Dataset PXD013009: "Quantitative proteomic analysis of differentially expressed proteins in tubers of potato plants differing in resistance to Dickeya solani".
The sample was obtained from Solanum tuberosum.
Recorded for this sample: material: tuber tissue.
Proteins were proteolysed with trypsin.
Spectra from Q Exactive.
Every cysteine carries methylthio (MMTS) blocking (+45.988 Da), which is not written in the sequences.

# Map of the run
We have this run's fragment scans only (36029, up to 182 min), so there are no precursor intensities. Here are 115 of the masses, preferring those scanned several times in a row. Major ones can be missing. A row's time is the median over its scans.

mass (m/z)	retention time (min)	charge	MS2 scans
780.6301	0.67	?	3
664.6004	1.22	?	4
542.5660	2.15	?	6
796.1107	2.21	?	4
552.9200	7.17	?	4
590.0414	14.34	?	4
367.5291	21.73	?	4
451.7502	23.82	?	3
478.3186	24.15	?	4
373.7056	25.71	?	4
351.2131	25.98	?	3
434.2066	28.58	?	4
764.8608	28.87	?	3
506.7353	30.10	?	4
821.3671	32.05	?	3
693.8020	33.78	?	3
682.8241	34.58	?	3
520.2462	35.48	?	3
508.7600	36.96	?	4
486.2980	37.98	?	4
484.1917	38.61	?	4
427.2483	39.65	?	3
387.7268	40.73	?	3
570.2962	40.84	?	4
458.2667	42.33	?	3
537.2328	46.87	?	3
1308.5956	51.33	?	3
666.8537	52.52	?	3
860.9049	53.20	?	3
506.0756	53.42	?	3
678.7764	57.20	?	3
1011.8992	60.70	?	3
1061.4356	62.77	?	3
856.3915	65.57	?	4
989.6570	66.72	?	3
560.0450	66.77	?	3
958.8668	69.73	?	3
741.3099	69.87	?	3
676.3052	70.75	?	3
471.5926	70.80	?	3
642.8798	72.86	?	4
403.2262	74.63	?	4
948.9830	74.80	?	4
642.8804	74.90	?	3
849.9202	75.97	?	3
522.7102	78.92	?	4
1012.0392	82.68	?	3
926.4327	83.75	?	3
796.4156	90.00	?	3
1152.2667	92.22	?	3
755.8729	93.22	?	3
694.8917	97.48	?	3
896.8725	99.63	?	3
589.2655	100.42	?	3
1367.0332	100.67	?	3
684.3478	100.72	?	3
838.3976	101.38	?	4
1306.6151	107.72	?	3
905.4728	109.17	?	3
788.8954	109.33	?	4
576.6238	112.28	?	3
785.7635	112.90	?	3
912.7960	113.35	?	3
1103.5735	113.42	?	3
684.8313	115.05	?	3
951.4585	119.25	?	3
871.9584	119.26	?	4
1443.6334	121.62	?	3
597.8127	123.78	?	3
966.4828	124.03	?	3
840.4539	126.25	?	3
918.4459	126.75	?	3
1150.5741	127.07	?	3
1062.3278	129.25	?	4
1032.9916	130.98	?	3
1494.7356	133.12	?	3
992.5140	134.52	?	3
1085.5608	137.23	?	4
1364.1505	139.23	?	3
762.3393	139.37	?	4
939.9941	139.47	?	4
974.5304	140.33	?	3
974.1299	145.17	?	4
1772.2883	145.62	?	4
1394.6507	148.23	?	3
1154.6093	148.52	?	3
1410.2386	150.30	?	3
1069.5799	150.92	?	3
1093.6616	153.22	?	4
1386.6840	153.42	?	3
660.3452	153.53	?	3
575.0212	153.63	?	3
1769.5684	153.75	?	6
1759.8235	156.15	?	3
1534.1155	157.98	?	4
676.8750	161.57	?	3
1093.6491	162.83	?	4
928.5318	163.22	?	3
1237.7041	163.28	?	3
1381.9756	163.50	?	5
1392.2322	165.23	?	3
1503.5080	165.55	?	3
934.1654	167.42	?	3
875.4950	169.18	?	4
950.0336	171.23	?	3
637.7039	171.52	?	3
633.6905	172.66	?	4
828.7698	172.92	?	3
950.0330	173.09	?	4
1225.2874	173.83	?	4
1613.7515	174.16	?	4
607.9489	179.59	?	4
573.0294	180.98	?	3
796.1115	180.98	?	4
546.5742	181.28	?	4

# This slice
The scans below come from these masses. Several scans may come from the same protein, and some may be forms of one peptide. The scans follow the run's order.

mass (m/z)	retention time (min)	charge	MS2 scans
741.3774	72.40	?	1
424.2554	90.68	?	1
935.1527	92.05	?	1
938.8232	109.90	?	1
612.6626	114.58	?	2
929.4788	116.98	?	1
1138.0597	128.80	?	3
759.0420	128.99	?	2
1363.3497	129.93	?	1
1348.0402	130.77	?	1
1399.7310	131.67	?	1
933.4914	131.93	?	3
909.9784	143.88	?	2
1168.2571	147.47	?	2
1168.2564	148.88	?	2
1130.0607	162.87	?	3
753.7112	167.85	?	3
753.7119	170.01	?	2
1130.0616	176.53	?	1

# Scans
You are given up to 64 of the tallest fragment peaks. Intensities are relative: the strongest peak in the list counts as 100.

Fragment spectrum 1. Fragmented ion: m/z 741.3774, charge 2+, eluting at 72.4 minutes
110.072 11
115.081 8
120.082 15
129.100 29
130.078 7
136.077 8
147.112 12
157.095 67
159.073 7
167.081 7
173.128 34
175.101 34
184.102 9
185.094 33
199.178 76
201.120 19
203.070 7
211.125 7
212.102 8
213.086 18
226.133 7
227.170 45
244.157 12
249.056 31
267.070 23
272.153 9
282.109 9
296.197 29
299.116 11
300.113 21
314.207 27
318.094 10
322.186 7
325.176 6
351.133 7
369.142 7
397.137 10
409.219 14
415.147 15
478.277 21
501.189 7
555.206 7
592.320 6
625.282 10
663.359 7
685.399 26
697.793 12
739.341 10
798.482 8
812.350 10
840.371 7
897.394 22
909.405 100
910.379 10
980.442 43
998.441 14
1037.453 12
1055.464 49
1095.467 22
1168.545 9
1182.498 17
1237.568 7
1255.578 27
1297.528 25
Ranked matches:
#1 LLSLGTGTNSEFDK (very strong)
Explained peaks:
  199.178 a2
  1055.464 y10
  296.197 b3-H2O
  314.207 b3
  1255.578 y12
  897.394 y8
  120.082 Imm-F
  998.441 y9
  147.112 y1
  1037.453 y10-H2O
  625.282 y5
  1168.545 y11
  1237.568 y12-H2O
  840.371 y7

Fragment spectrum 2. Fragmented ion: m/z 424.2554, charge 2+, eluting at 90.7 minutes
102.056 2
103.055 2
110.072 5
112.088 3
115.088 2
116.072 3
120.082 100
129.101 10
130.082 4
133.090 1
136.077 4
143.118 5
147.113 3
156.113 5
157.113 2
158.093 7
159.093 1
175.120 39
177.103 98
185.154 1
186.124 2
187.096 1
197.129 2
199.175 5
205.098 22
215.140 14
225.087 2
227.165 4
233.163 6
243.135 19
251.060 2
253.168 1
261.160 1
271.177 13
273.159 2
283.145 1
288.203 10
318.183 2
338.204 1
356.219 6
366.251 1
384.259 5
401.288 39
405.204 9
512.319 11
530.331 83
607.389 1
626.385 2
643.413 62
Ranked matches:
#1 GFIELLR (weak)
#2 GFLEIIR (weak)
Explained peaks (first sequence):
  120.082 Imm-F
  177.103 a2
  530.331 y4
  643.413 y5
  401.288 y3
  175.120 y1
  205.098 b2
  243.135 internal IE
  215.140 internal IE-CO
  271.177 y2-NH3
  512.319 y4-H2O
  288.203 y2
  158.093 y1-NH3
  356.219 internal IEL
  233.163 internal FI-CO
  384.259 y3-NH3
  112.088 Imm-R-NH3
  318.183 b3
  102.056 Imm-E
  626.385 y5-NH3
  261.160 internal FI

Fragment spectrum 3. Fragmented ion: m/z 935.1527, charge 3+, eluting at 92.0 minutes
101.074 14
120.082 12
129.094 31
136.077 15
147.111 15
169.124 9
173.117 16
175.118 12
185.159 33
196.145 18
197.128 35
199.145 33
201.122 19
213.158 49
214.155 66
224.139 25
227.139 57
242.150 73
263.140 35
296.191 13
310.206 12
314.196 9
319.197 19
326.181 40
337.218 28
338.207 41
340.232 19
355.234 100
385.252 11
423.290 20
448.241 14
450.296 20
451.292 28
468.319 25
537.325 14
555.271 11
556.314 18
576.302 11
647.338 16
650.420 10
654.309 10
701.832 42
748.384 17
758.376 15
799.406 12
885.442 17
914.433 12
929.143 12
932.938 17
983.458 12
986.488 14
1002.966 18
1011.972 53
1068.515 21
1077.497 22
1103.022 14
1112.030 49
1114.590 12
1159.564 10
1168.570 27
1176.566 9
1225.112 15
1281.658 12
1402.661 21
Ranked matches:
#1 QLLLLSLGTGTNSEFDKTHTAQETAK (very strong)
Explained peaks:
  355.234 b3
  242.150 b2
  214.155 a2
  1011.972 y19++
  1112.030 y21++
  338.207 b3-NH3
  451.292 b4-NH3
  1168.570 y22++
  468.319 b4
  224.139 b2-H2O
  1068.515 y20++
  319.197 y3
  201.122 y2-NH3
  1002.966 y19-H2O++
  932.938 y17++
  748.384 y7
  885.442 y8
  647.338 y6
  147.111 y1
  1225.112 y23++
  448.241 y4
  986.488 y9
  1103.022 y21-H2O++
  120.082 Imm-F
  929.143 parent-H2O+++
  983.458 y18++
  1114.590 y10
  1281.658 y24++
  576.302 y5
  650.420 b6-H2O
  1159.564 y22-H2O++

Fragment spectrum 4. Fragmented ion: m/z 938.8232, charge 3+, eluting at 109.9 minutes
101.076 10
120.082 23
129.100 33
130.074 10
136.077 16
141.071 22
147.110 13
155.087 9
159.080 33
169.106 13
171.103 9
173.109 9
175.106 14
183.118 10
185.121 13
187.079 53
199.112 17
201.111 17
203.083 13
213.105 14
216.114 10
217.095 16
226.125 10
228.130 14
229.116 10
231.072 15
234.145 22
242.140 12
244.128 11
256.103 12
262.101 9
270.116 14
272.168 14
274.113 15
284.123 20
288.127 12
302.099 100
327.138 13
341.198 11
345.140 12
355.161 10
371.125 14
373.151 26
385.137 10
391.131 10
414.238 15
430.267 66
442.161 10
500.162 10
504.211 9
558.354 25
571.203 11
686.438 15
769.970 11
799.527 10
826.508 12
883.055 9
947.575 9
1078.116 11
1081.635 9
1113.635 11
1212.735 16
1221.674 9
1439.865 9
Ranked matches:
#1 ADDASEANM(ox)ELLVQVGENLLKKPVSK (very strong)
Explained peaks:
  302.099 b3
  430.267 y4
  234.145 y2
  1212.735 y11
  826.508 y15++
  1113.635 y20++
  571.203 b6-H2O
  769.970 y14++
  1078.116 y19++
  391.131 internal NM(ox)E
  442.161 b5-H2O
  1439.865 y13
  1081.635 y20-CH4SO++
  947.575 y17++
  504.211 internal NM(ox)EL
  883.055 y16++
  1221.674 y22++

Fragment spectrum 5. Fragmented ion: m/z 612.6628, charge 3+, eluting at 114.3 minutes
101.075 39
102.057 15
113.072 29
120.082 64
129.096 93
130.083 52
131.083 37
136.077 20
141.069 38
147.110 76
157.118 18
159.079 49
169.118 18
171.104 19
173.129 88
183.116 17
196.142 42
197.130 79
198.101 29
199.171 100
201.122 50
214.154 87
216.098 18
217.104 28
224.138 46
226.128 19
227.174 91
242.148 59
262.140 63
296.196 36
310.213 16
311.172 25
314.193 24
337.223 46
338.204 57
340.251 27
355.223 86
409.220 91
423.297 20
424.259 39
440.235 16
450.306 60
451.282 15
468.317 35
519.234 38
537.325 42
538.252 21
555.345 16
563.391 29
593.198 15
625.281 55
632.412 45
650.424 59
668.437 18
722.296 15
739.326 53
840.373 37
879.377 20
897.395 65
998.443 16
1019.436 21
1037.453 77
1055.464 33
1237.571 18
Compared with scan 1, this peptide measures about 354.23 Da heavier. Recurring here: that scan's y5, y7, y8, y9 and y10. Moved by the same mass: scan 1's b3 to 668.437 (b6 here).
Ranked matches:
#1 QLLLLSLGTGTNSEFDK (very strong)
Explained peaks:
  227.174 internal LL
  173.129 internal LS-CO
  214.154 a2
  1037.453 y10-H2O
  897.395 y8
  120.082 Imm-F
  262.140 y2
  450.306 b4-H2O
  242.148 b2
  650.424 b6-H2O
  338.204 b3-NH3
  625.281 y5
  739.326 y6
  201.122 internal LS
  224.138 b2-H2O
  337.223 b3-H2O
  519.234 y10-H2O++
  840.373 y7
  468.317 b4
  1055.464 y10
  563.391 b5-H2O
  538.252 y4
  879.377 y8-H2O
  1237.571 y12-H2O
  216.098 internal TN
  668.437 b6
  998.443 y9
  722.296 y6-NH3

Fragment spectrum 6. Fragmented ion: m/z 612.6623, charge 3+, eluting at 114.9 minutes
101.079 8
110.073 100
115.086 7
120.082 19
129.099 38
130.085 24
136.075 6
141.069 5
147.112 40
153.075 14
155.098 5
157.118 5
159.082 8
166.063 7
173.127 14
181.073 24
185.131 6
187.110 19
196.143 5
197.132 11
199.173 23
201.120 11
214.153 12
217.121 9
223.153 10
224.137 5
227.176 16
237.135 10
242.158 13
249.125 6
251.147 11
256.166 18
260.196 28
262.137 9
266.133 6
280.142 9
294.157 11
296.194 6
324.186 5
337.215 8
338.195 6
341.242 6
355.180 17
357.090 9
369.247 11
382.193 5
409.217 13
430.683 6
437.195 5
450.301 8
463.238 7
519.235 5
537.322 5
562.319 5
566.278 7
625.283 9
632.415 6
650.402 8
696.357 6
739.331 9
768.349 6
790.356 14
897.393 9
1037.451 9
Same precursor as scan 5. The peaks in common include scan 5's y2, y5, y6 and y8.
Ranked matches:
#1 QLLLLSLGTGTNSEFDK (strong)
Explained peaks:
  147.112 y1
  130.085 y1-NH3
  120.082 Imm-F
  214.153 a2
  1037.451 y10-H2O
  625.283 y5
  262.137 y2
  739.331 y6
  897.393 y8
  224.137 b2-H2O
  519.235 y10-H2O++

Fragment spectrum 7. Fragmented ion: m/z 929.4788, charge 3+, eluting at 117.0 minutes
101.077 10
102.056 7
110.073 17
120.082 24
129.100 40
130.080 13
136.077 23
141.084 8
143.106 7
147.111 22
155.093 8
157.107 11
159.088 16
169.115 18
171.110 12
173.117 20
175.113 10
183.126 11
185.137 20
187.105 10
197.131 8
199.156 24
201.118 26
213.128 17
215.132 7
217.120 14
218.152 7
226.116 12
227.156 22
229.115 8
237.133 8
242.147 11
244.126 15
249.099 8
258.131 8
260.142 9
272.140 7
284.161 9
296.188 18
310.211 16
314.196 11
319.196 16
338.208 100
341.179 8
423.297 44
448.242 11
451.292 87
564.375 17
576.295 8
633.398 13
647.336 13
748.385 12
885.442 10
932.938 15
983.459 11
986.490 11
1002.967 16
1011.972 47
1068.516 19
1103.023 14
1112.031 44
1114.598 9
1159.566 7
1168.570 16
Compared with scan 3, the neutral mass is about 17.02 Da lighter. Shared peaks include that scan's y8, y9, y17++, y18++, y19++, y20++, y21++ and y22++. Moved by the same mass: scan 3's b3 to 338.208, b4 to 451.292.
Ranked matches:
#1 (pyro)-QLLLLSLGTGTNSEFDKTHTAQETAK (very strong)
Explained peaks:
  338.208 b3
  451.292 b4
  1011.972 y19++
  423.297 a4
  1112.031 y21++
  120.082 Imm-F
  147.111 y1
  1068.516 y20++
  110.073 Imm-H
  564.375 b5
  319.196 y3
  1168.570 y22++
  310.211 a3
  1002.967 y19-H2O++
  932.938 y17++
  1103.023 y21-H2O++
  633.398 b6-H2O
  647.336 y6
  748.385 y7
  983.459 y18++
  448.242 y4
  986.490 y9
  885.442 y8
  197.131 a2
  576.295 y5
  218.152 y2
  102.056 Imm-E
  1159.566 y22-H2O++

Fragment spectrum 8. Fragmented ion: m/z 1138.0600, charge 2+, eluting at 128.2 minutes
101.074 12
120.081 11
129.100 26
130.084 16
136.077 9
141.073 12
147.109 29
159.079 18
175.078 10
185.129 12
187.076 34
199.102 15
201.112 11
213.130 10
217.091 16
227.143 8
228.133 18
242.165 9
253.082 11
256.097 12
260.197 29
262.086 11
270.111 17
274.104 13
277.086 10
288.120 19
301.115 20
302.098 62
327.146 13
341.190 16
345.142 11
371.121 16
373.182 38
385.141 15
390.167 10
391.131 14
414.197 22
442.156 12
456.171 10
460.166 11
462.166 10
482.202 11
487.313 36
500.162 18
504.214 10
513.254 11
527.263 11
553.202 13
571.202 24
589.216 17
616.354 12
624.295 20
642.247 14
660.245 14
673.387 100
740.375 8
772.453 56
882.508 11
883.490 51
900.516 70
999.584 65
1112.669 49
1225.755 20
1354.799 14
Against scan 4, the neutral mass is about 539.34 Da lighter. Recurring here: that scan's b3. Moved by the same mass: scan 4's y11 to 673.387 (y6 here), y13 to 900.516 (y8 here).
Ranked matches:
#1 ADDASEANM(ox)ELLVQVGENLLK (very strong)
Explained peaks:
  673.387 y6
  900.516 y8
  999.584 y9
  302.098 b3
  772.453 y7
  883.490 y8-NH3
  1112.669 y10
  260.197 y2
  571.202 b6-H2O
  414.197 internal QVGE
  1225.755 y11
  301.115 internal GEN
  288.120 internal ASE
  228.133 internal VQ
  159.079 a2
  589.216 b6
  270.111 internal ASE-H2O
  130.084 y1-NH3
  660.245 b7
  391.131 internal NM(ox)E
  1354.799 y12
  642.247 b7-H2O
  274.104 a3
  442.156 b5-H2O
  882.508 y8-H2O
  262.086 internal NM(ox)
  460.166 b5
  504.214 internal NM(ox)EL
  462.166 internal EANM(ox)
  390.167 internal M(ox)EL
  277.086 internal M(ox)E

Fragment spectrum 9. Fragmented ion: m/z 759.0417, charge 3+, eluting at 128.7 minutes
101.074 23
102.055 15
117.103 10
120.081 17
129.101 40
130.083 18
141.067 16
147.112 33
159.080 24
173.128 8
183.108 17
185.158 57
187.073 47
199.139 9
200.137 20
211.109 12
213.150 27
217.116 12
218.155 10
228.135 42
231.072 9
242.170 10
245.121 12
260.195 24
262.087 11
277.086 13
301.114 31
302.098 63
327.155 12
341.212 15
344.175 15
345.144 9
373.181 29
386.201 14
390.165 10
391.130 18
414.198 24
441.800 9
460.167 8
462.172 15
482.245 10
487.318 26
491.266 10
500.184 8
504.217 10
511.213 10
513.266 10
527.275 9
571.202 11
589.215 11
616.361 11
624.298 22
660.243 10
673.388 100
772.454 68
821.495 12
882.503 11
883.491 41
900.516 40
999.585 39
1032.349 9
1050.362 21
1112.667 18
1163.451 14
Same neutral mass as scan 8, at another charge and at about the same time. Recurring here: scan 8's b6, b7, y2, y6, y7, y8, y9 and y10.
Ranked matches:
#1 ADDASEANM(ox)ELLVQVGENLLK (very strong)
Explained peaks:
  673.388 y6
  772.454 y7
  302.098 b3
  187.073 b2
  228.135 internal VQ
  883.491 y8-NH3
  129.101 y1-H2O
  900.516 y8
  999.585 y9
  147.112 y1
  301.114 internal GEN
  487.318 y4
  260.195 y2
  414.198 internal QVGE
  1050.362 b10
  200.137 internal VQ-CO
  1112.667 y10
  391.130 internal NM(ox)E
  102.055 Imm-E
  1163.451 b11
  277.086 internal M(ox)E
  589.215 b6
  571.202 b6-H2O
  616.361 y5
  262.087 internal NM(ox)
  882.503 y8-H2O
  660.243 b7
  1032.349 b10-H2O
  460.167 b5

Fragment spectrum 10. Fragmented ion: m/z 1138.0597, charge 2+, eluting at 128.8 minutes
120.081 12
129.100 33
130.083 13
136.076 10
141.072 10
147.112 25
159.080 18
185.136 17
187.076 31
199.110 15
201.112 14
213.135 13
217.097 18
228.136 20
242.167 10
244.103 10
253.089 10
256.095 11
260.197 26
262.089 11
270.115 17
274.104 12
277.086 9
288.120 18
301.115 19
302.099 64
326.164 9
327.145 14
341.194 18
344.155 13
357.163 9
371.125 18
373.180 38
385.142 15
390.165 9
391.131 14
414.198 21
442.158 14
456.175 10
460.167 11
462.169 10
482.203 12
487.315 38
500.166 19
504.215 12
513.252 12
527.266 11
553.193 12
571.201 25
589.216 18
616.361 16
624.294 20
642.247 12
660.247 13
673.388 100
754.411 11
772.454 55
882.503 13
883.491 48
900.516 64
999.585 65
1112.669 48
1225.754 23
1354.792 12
The same precursor as scan 8. The peaks in common include scan 8's y2, y6, y7, y8, y9, y10, y11 and y12.
Ranked matches:
#1 ADDASEANM(ox)ELLVQVGENLLK (very strong)
Explained peaks:
  673.388 y6
  999.585 y9
  302.099 b3
  900.516 y8
  772.454 y7
  883.491 y8-NH3
  1112.669 y10
  260.197 y2
  571.201 b6-H2O
  147.112 y1
  1225.754 y11
  414.198 internal QVGE
  228.136 internal VQ
  301.115 internal GEN
  288.120 internal ASE
  589.216 b6
  616.361 y5
  391.131 internal NM(ox)E
  442.158 b5-H2O
  660.247 b7
  882.503 y8-H2O
  1354.792 y12
  504.215 internal NM(ox)EL
  274.104 a3
  460.167 b5
  462.169 internal EANM(ox)
  277.086 internal M(ox)E

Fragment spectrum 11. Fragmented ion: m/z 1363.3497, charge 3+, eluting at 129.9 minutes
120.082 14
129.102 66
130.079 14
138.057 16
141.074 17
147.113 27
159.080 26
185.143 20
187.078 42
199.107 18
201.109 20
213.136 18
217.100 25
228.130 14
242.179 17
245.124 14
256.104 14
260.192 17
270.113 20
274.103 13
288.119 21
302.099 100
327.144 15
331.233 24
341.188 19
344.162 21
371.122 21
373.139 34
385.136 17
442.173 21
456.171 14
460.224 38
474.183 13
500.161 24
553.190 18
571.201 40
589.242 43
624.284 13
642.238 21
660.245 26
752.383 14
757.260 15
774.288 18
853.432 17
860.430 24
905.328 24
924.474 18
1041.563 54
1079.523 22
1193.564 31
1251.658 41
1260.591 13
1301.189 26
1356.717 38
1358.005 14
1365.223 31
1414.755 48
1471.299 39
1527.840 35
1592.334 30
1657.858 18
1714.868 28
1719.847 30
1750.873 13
Against scan 8, this peptide measures about 1812.92 Da heavier. Shared peaks include that scan's b3, b7 and y2.
Ranked matches:
#1 ADDASEANMELLVQVGENLLKKPVSKDNPETYEEALK (very strong)
Explained peaks:
  302.099 b3
  129.102 y1-H2O
  1414.755 y25++
  1251.658 y22++
  571.201 b6-H2O
  1471.299 y26++
  1356.717 y24-NH3++
  1527.840 y27++
  373.139 b4
  1365.223 y24++
  1193.564 y10
  1719.847 y15
  147.113 y1
  1301.189 y23++
  660.245 b7
  331.233 y3
  860.430 y15++
  905.328 b9
  1079.523 y9
  642.238 b7-H2O
  288.119 internal ASE
  774.288 b8
  924.474 y16++
  853.432 y7
  260.192 y2
  757.260 b8-NH3
  456.171 internal DNPE
  752.383 y6
  274.103 a3

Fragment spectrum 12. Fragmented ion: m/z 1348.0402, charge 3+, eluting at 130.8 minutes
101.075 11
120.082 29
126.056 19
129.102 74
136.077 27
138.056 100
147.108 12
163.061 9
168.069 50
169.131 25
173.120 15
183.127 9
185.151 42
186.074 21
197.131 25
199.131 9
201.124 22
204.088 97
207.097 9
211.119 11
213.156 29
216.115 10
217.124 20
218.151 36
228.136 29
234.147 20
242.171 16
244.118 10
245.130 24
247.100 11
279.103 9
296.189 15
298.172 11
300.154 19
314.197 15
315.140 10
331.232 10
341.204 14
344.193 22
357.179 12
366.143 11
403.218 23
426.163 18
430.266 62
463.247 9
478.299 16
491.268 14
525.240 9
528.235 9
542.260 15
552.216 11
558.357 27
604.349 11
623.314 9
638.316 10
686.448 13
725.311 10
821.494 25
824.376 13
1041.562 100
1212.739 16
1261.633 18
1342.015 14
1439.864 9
Against scan 4, this peptide measures about 1227.65 Da heavier. The peaks in common include scan 4's y2, y4, y11 and y13.
Ranked matches:
#1 VQENALTGTTTKADDASEANMELLVQVGENLLKKPVSK (weak)
Explained peaks:
  129.102 y1-H2O
  430.266 y4
  228.136 b2
  558.357 y5
  234.147 y2
  1212.739 y11
  542.260 b5
  357.179 b3
  638.316 b6-NH3
  525.240 b5-NH3
  1439.864 y13

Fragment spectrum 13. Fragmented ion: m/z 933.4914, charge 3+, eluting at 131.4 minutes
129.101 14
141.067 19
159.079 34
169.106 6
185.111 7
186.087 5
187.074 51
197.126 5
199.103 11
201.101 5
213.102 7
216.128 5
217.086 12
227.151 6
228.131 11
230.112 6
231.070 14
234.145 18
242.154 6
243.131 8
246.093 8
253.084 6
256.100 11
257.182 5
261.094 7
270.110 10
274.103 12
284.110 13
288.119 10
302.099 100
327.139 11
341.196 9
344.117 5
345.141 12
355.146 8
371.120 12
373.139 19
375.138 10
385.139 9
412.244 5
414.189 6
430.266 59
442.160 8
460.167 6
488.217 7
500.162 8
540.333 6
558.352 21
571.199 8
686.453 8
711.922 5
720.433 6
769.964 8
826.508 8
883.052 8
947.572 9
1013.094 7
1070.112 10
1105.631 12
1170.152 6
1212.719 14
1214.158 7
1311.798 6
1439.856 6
Relative to scan 4, this peptide measures about 16.00 Da lighter. Recurring here: scan 4's y2, y4, y11, y13, y14++, y15++, y16++ and y17++. Shifted by that mass, divided by the ion's charge: scan 4's y19++ to 1070.112, y20++ to 1105.631.
Ranked matches:
#1 ADDASEANMELLVQVGENLLKKPVSK (very strong)
Explained peaks:
  302.099 b3
  430.266 y4
  187.074 b2
  373.139 b4
  234.145 y2
  129.101 y1-H2O
  1212.719 y11
  345.141 a4
  274.103 a3
  1105.631 y20++
  270.110 internal ASE-H2O
  288.119 internal ASE
  1070.112 y19++
  947.572 y17++
  769.964 y14++
  571.199 b6-H2O
  686.453 y6
  883.052 y16++
  442.160 b5-H2O
  826.508 y15++
  243.131 internal EL
  488.217 internal NMEL
  1013.094 y18++
  1170.152 y21++
  460.167 b5
  1439.856 y13
  1311.798 y12
  720.433 y13++
  186.087 internal AN
  711.922 y13-NH3++

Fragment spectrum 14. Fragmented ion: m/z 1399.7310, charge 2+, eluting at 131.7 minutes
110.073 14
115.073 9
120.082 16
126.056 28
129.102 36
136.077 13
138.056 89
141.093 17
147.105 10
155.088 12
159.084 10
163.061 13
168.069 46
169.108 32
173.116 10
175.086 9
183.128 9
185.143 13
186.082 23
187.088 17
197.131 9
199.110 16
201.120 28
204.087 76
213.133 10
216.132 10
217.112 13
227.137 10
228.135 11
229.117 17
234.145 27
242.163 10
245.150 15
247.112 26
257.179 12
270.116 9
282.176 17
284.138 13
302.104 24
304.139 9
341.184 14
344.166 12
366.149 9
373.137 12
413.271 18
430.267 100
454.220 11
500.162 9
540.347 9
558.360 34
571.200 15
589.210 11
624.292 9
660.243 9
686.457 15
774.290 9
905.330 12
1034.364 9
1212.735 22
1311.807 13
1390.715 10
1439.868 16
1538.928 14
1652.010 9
Same neutral mass as scan 13, in a different charge state and at about the same time. Recurring here: scan 13's b4, y2, y4, y6, y11, y12 and y13.
Ranked matches:
#1 ADDASEANMELLVQVGENLLKKPVSK (very strong)
Explained peaks:
  430.267 y4
  129.102 y1-H2O
  558.360 y5
  234.145 y2
  1212.735 y11
  1439.868 y13
  571.200 b6-H2O
  686.457 y6
  1538.928 y14
  1311.807 y12
  905.330 b9
  373.137 b4
  589.210 b6
  1390.715 parent-H2O++
  216.132 y2-H2O
  660.243 b7
  540.347 y5-H2O
  1034.364 b10
  1652.010 y15
  774.290 b8

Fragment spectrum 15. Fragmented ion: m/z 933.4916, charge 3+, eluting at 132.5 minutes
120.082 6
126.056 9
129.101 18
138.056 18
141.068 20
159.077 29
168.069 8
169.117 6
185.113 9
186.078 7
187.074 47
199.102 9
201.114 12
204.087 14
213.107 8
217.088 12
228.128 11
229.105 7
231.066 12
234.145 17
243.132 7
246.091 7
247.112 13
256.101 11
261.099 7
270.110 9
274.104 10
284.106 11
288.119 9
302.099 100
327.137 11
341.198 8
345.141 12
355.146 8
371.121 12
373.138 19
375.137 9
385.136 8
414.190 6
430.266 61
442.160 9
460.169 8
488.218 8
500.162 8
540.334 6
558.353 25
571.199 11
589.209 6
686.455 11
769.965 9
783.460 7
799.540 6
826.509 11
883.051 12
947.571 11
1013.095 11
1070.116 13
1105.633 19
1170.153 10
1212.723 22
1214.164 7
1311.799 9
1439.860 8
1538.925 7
Same precursor as scan 13. The peaks in common include that scan's y14++, y15++, y16++, y17++, y18++, y19++, y20++ and y21++.
Ranked matches:
#1 ADDASEANMELLVQVGENLLKKPVSK (very strong)
Explained peaks:
  302.099 b3
  430.266 y4
  187.074 b2
  159.077 a2
  1212.723 y11
  1105.633 y20++
  373.138 b4
  129.101 y1-H2O
  234.145 y2
  1070.116 y19++
  345.141 a4
  883.051 y16++
  686.455 y6
  947.571 y17++
  571.199 b6-H2O
  1013.095 y18++
  826.509 y15++
  274.104 a3
  1170.153 y21++
  270.110 internal ASE-H2O
  288.119 internal ASE
  442.160 b5-H2O
  1311.799 y12
  769.965 y14++
  1439.860 y13
  460.169 b5
  488.218 internal NMEL
  1538.925 y14
  246.091 internal NM
  243.132 internal EL
  799.540 y7
  589.209 b6

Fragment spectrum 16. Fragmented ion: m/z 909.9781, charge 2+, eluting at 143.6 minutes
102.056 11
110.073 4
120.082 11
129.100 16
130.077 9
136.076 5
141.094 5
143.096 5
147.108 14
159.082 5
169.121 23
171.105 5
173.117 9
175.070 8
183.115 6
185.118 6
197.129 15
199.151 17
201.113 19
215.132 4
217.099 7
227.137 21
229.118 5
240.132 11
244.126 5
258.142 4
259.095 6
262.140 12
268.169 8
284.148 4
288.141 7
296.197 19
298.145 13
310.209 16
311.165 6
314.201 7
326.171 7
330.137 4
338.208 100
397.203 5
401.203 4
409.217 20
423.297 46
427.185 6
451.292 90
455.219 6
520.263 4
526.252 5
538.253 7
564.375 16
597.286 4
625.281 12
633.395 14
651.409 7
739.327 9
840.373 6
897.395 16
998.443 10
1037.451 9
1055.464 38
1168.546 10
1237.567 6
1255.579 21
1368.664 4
Compared with scan 6, this peptide measures about 17.02 Da lighter. Shared peaks include scan 6's y2, y5, y6 and y8.
Ranked matches:
#1 (pyro)-QLLLLSLGTGTNSEFDK (very strong)
Explained peaks:
  338.208 b3
  451.292 b4
  423.297 a4
  1055.464 y10
  1255.579 y12
  564.375 b5
  897.395 y8
  310.209 a3
  197.129 a2
  633.395 b6-H2O
  262.140 y2
  625.281 y5
  240.132 internal SLG-H2O
  120.082 Imm-F
  102.056 Imm-E
  998.443 y9
  1168.546 y11
  1037.451 y10-H2O
  739.327 y6
  538.253 y4
  651.409 b6
  840.373 y7
  1237.567 y12-H2O
  244.126 y2-H2O
  1368.664 y13
  258.142 internal SLG

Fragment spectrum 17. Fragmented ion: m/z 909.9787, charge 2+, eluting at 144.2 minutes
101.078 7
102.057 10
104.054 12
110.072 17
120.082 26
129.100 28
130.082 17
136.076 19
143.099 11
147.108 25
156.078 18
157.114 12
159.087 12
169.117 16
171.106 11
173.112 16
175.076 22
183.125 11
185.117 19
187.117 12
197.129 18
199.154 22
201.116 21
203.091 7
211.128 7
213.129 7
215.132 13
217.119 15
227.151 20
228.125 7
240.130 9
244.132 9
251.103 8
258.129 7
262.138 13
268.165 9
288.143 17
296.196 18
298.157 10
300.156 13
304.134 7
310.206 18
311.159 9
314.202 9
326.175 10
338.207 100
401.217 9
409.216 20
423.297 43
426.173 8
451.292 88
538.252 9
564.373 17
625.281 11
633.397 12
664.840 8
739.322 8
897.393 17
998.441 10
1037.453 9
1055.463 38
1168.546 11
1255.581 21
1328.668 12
The same precursor as scan 16. Shared peaks include scan 16's y4, y5, y6, y8, y9, y10, y11 and y12.
Ranked matches:
#1 (pyro)-QLLLLSLGTGTNSEFDK (very strong)
Explained peaks:
  338.207 b3
  451.292 b4
  423.297 a4
  1055.463 y10
  120.082 Imm-F
  1255.581 y12
  197.129 a2
  897.393 y8
  564.373 b5
  262.138 y2
  633.397 b6-H2O
  625.281 y5
  1168.546 y11
  998.441 y9
  244.132 y2-H2O
  1037.453 y10-H2O
  538.252 y4
  739.322 y6

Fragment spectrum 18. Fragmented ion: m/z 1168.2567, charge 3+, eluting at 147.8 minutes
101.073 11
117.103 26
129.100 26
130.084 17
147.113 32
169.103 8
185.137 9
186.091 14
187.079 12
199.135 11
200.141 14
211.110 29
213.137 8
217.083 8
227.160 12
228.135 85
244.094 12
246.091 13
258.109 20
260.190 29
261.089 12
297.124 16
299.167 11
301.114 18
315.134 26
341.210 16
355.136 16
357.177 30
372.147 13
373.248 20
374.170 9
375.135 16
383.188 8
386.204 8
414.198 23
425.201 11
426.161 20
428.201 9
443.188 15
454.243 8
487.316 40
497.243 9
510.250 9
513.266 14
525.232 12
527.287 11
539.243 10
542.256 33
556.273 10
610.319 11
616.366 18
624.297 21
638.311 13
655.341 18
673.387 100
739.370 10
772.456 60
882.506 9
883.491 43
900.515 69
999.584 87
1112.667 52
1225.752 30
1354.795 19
Compared with scan 8, the neutral mass is about 1227.64 Da heavier. The peaks in common include scan 8's y6, y7, y8, y9, y10, y11 and y12.
Ranked matches:
#1 VQENALTGTTTKADDASEANMELLVQVGENLLK (strong)
Explained peaks:
  673.387 y6
  999.584 y9
  228.135 b2
  900.515 y8
  772.456 y7
  1112.667 y10
  883.491 y8-NH3
  542.256 b5
  147.113 y1
  357.177 b3
  1225.752 y11
  211.110 b2-NH3
  414.198 internal QVGE
  258.109 internal QE
  1354.795 y12
  655.341 b6
  616.366 y5
  301.114 internal GEN
  130.084 y1-NH3
  375.135 internal NME
  443.188 internal QENA
  200.141 a2
  246.091 internal NM
  638.311 b6-NH3
  261.089 internal ME
  244.094 internal EN
  525.232 b5-NH3
  882.506 y8-H2O
  217.083 internal SE

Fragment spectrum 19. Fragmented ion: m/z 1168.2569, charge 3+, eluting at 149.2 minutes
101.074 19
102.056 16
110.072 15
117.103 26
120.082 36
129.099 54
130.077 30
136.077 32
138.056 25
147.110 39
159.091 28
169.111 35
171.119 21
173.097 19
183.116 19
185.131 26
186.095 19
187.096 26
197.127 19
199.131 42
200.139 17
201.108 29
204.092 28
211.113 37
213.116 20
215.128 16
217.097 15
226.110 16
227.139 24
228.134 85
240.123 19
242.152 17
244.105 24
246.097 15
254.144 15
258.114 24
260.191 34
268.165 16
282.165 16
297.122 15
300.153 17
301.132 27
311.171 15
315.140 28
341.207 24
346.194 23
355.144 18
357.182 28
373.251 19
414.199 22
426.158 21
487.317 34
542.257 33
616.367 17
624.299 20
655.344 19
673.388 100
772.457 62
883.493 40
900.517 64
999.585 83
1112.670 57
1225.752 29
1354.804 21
Same precursor as scan 18. Recurring here: that scan's y5, y6, y7, y8, y9, y10, y11 and y12.
Ranked matches:
#1 VQENALTGTTTKADDASEANMELLVQVGENLLK (strong)
Explained peaks:
  673.388 y6
  228.134 b2
  999.585 y9
  900.517 y8
  772.457 y7
  1112.670 y10
  883.493 y8-NH3
  542.257 b5
  1225.752 y11
  414.199 internal QVGE
  1354.804 y12
  655.344 b6
  616.367 y5
  200.139 a2
  102.056 Imm-E

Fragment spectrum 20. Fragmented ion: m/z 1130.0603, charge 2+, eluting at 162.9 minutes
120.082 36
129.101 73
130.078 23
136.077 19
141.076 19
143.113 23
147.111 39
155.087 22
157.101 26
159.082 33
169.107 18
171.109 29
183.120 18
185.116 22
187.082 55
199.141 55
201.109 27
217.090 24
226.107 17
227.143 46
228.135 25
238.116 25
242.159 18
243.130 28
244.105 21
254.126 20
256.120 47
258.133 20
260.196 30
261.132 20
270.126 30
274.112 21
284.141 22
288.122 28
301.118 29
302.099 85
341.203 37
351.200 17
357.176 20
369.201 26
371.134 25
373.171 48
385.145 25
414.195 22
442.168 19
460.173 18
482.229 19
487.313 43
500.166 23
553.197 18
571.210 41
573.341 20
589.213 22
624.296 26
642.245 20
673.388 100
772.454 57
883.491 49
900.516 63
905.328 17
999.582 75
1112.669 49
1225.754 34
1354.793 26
Relative to scan 9, this peptide measures about 16.00 Da lighter. The peaks in common include scan 9's b6, y1, y2, y6, y7, y8, y9 and y10.
Ranked matches:
#1 ADDASEANMELLVQVGENLLK (very strong)
Explained peaks:
  673.388 y6
  302.099 b3
  999.582 y9
  129.101 y1-H2O
  900.516 y8
  772.454 y7
  1112.669 y10
  883.491 y8-NH3
  147.111 y1
  1225.754 y11
  260.196 y2
  288.122 internal ASE
  1354.793 y12
  589.213 b6
  642.245 b7-H2O
  357.176 internal ENL
  460.173 b5
  905.328 b9

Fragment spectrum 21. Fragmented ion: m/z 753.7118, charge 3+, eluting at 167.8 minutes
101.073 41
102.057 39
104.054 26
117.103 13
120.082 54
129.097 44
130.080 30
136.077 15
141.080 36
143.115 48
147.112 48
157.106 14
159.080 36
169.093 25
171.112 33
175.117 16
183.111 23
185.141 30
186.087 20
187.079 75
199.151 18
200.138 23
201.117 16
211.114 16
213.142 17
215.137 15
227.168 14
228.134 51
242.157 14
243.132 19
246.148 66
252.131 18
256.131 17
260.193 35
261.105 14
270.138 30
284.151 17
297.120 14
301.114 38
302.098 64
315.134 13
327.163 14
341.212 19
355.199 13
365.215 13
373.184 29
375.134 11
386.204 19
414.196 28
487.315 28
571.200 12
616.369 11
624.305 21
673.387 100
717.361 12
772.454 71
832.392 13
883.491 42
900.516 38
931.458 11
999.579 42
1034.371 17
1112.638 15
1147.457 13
The same neutral mass as scan 20, at another charge, but 5 min later. Recurring here: that scan's b3, y1, y2, y6, y7, y8 and y9.
Ranked matches:
#1 ADDASEANMELLVQVGENLLK (very strong)
Explained peaks:
  673.387 y6
  772.454 y7
  302.098 b3
  147.112 y1
  999.579 y9
  883.491 y8-NH3
  900.516 y8
  301.114 internal GEN
  260.193 y2
  487.315 y4
  414.196 internal QVGE
  104.054 Imm-M
  1034.371 b10
  1147.457 b11
  571.200 b6-H2O
  616.369 y5
  375.134 internal NME

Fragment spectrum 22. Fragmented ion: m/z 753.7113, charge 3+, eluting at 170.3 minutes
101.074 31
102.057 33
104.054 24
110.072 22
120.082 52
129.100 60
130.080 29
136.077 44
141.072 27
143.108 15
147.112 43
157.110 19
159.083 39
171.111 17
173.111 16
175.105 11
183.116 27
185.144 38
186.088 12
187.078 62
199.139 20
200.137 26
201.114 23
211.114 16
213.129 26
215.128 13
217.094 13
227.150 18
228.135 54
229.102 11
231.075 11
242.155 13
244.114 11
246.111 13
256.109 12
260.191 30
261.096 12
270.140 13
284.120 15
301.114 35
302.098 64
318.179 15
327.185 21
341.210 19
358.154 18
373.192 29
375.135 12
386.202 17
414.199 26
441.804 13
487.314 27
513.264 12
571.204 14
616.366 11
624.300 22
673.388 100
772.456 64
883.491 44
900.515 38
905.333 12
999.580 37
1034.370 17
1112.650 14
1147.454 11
The same precursor as scan 21, but 2 min later. Shared peaks include that scan's b10, b11, y1, y5, y6, y7, y8 and y9.
Ranked matches:
#1 ADDASEANMELLVQVGENLLK (very strong)
Explained peaks:
  673.388 y6
  772.456 y7
  302.098 b3
  883.491 y8-NH3
  147.112 y1
  900.515 y8
  999.580 y9
  301.114 internal GEN
  414.199 internal QVGE
  104.054 Imm-M
  1034.370 b10
  571.204 b6-H2O
  375.135 internal NME
  905.333 b9
  616.366 y5
  1147.454 b11

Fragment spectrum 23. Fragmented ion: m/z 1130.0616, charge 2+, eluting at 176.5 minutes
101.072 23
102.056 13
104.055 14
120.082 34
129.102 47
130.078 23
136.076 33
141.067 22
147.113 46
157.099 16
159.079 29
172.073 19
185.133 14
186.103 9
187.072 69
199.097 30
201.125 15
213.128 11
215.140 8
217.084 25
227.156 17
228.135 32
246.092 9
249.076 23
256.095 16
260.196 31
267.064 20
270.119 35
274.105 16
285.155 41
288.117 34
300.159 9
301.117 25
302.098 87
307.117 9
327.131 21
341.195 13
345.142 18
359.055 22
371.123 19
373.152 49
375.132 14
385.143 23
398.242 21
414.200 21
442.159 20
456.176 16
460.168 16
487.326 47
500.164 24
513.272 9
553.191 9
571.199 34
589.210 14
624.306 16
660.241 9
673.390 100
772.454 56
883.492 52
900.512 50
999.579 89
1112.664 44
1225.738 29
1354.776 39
The same precursor as scan 20, but 14 min later. Shared peaks include that scan's y2, y6, y7, y8, y9, y10, y11 and y12.
Ranked matches:
#1 ADDASEANMELLVQVGENLLK (very strong)
Explained peaks:
  673.390 y6
  999.579 y9
  302.098 b3
  187.072 b2
  772.454 y7
  883.492 y8-NH3
  900.512 y8
  487.326 y4
  129.102 y1-H2O
  147.113 y1
  1112.664 y10
  285.155 internal QVG
  1354.776 y12
  288.117 internal ASE
  571.199 b6-H2O
  228.135 internal VQ
  260.196 y2
  159.079 a2
  1225.738 y11
  217.084 internal SE
  414.200 internal QVGE
  442.159 b5-H2O
  274.105 a3
  460.168 b5
  589.210 b6
  375.132 internal NME
  104.055 Imm-M
  102.056 Imm-E
  660.241 b7

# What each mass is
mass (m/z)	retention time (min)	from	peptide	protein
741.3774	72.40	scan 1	LLSLGTGTNSEFDK	Patatin-03 (Q2MY48) (or a close relative)
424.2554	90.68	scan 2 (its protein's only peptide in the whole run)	GFIELLR (I or L uncertain)	CST complex subunit CTC1 (A0ABQ7UCU8) (rests on one peptide)
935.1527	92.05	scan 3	QLLLLSLGTGTNSEFDKTHTAQETAK	Patatin-03 (Q2MY48) (or a close relative)
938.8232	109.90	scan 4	ADDASEANM(ox)ELLVQVGENLLKKPVSK	Patatin-03 (Q2MY48) (or a close relative)
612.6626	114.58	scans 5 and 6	QLLLLSLGTGTNSEFDK	Patatin-03 (Q2MY48) (or a close relative)
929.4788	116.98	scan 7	(pyro)-QLLLLSLGTGTNSEFDKTHTAQETAK	Patatin-03 (Q2MY48) (or a close relative)
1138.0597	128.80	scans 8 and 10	ADDASEANM(ox)ELLVQVGENLLK	Patatin-03 (Q2MY48) (or a close relative)
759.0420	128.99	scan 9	ADDASEANM(ox)ELLVQVGENLLK	Patatin-03 (Q2MY48) (or a close relative)
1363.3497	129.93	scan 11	ADDASEANMELLVQVGENLLKKPVSKDNPETYEEALK	Patatin-03 (Q2MY48) (or a close relative)
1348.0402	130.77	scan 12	VQENALTGTTTKADDASEANMELLVQVGENLLKKPVSK (uncertain)	Patatin-03 (Q2MY48) (or a close relative), if the peptide is right
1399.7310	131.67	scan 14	ADDASEANMELLVQVGENLLKKPVSK	Patatin-03 (Q2MY48) (or a close relative)
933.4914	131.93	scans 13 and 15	ADDASEANMELLVQVGENLLKKPVSK	Patatin-03 (Q2MY48) (or a close relative)
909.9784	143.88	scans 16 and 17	(pyro)-QLLLLSLGTGTNSEFDK	Patatin-03 (Q2MY48) (or a close relative)
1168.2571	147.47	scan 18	VQENALTGTTTKADDASEANMELLVQVGENLLK	Patatin-03 (Q2MY48) (or a close relative)
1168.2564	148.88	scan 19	VQENALTGTTTKADDASEANMELLVQVGENLLK	Patatin-03 (Q2MY48) (or a close relative)
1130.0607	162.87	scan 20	ADDASEANMELLVQVGENLLK	Patatin-03 (Q2MY48) (or a close relative)
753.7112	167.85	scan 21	ADDASEANMELLVQVGENLLK	Patatin-03 (Q2MY48) (or a close relative)
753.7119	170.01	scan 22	ADDASEANMELLVQVGENLLK	Patatin-03 (Q2MY48) (or a close relative)
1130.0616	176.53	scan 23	ADDASEANMELLVQVGENLLK	Patatin-03 (Q2MY48) (or a close relative)

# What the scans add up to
- Scans 1, 3, 4, 5, 6, 7, 8, 9, 10, 11, 13, 14, 15, 16, 17, 18, 19, 20, 21, 22 and 23: 7 peptides of Patatin-03 (Q2MY48). These scans cover residues 253-278 and 320-368 of its 387 residues. Each could also come from a close relative. Scan 12 may belong here too.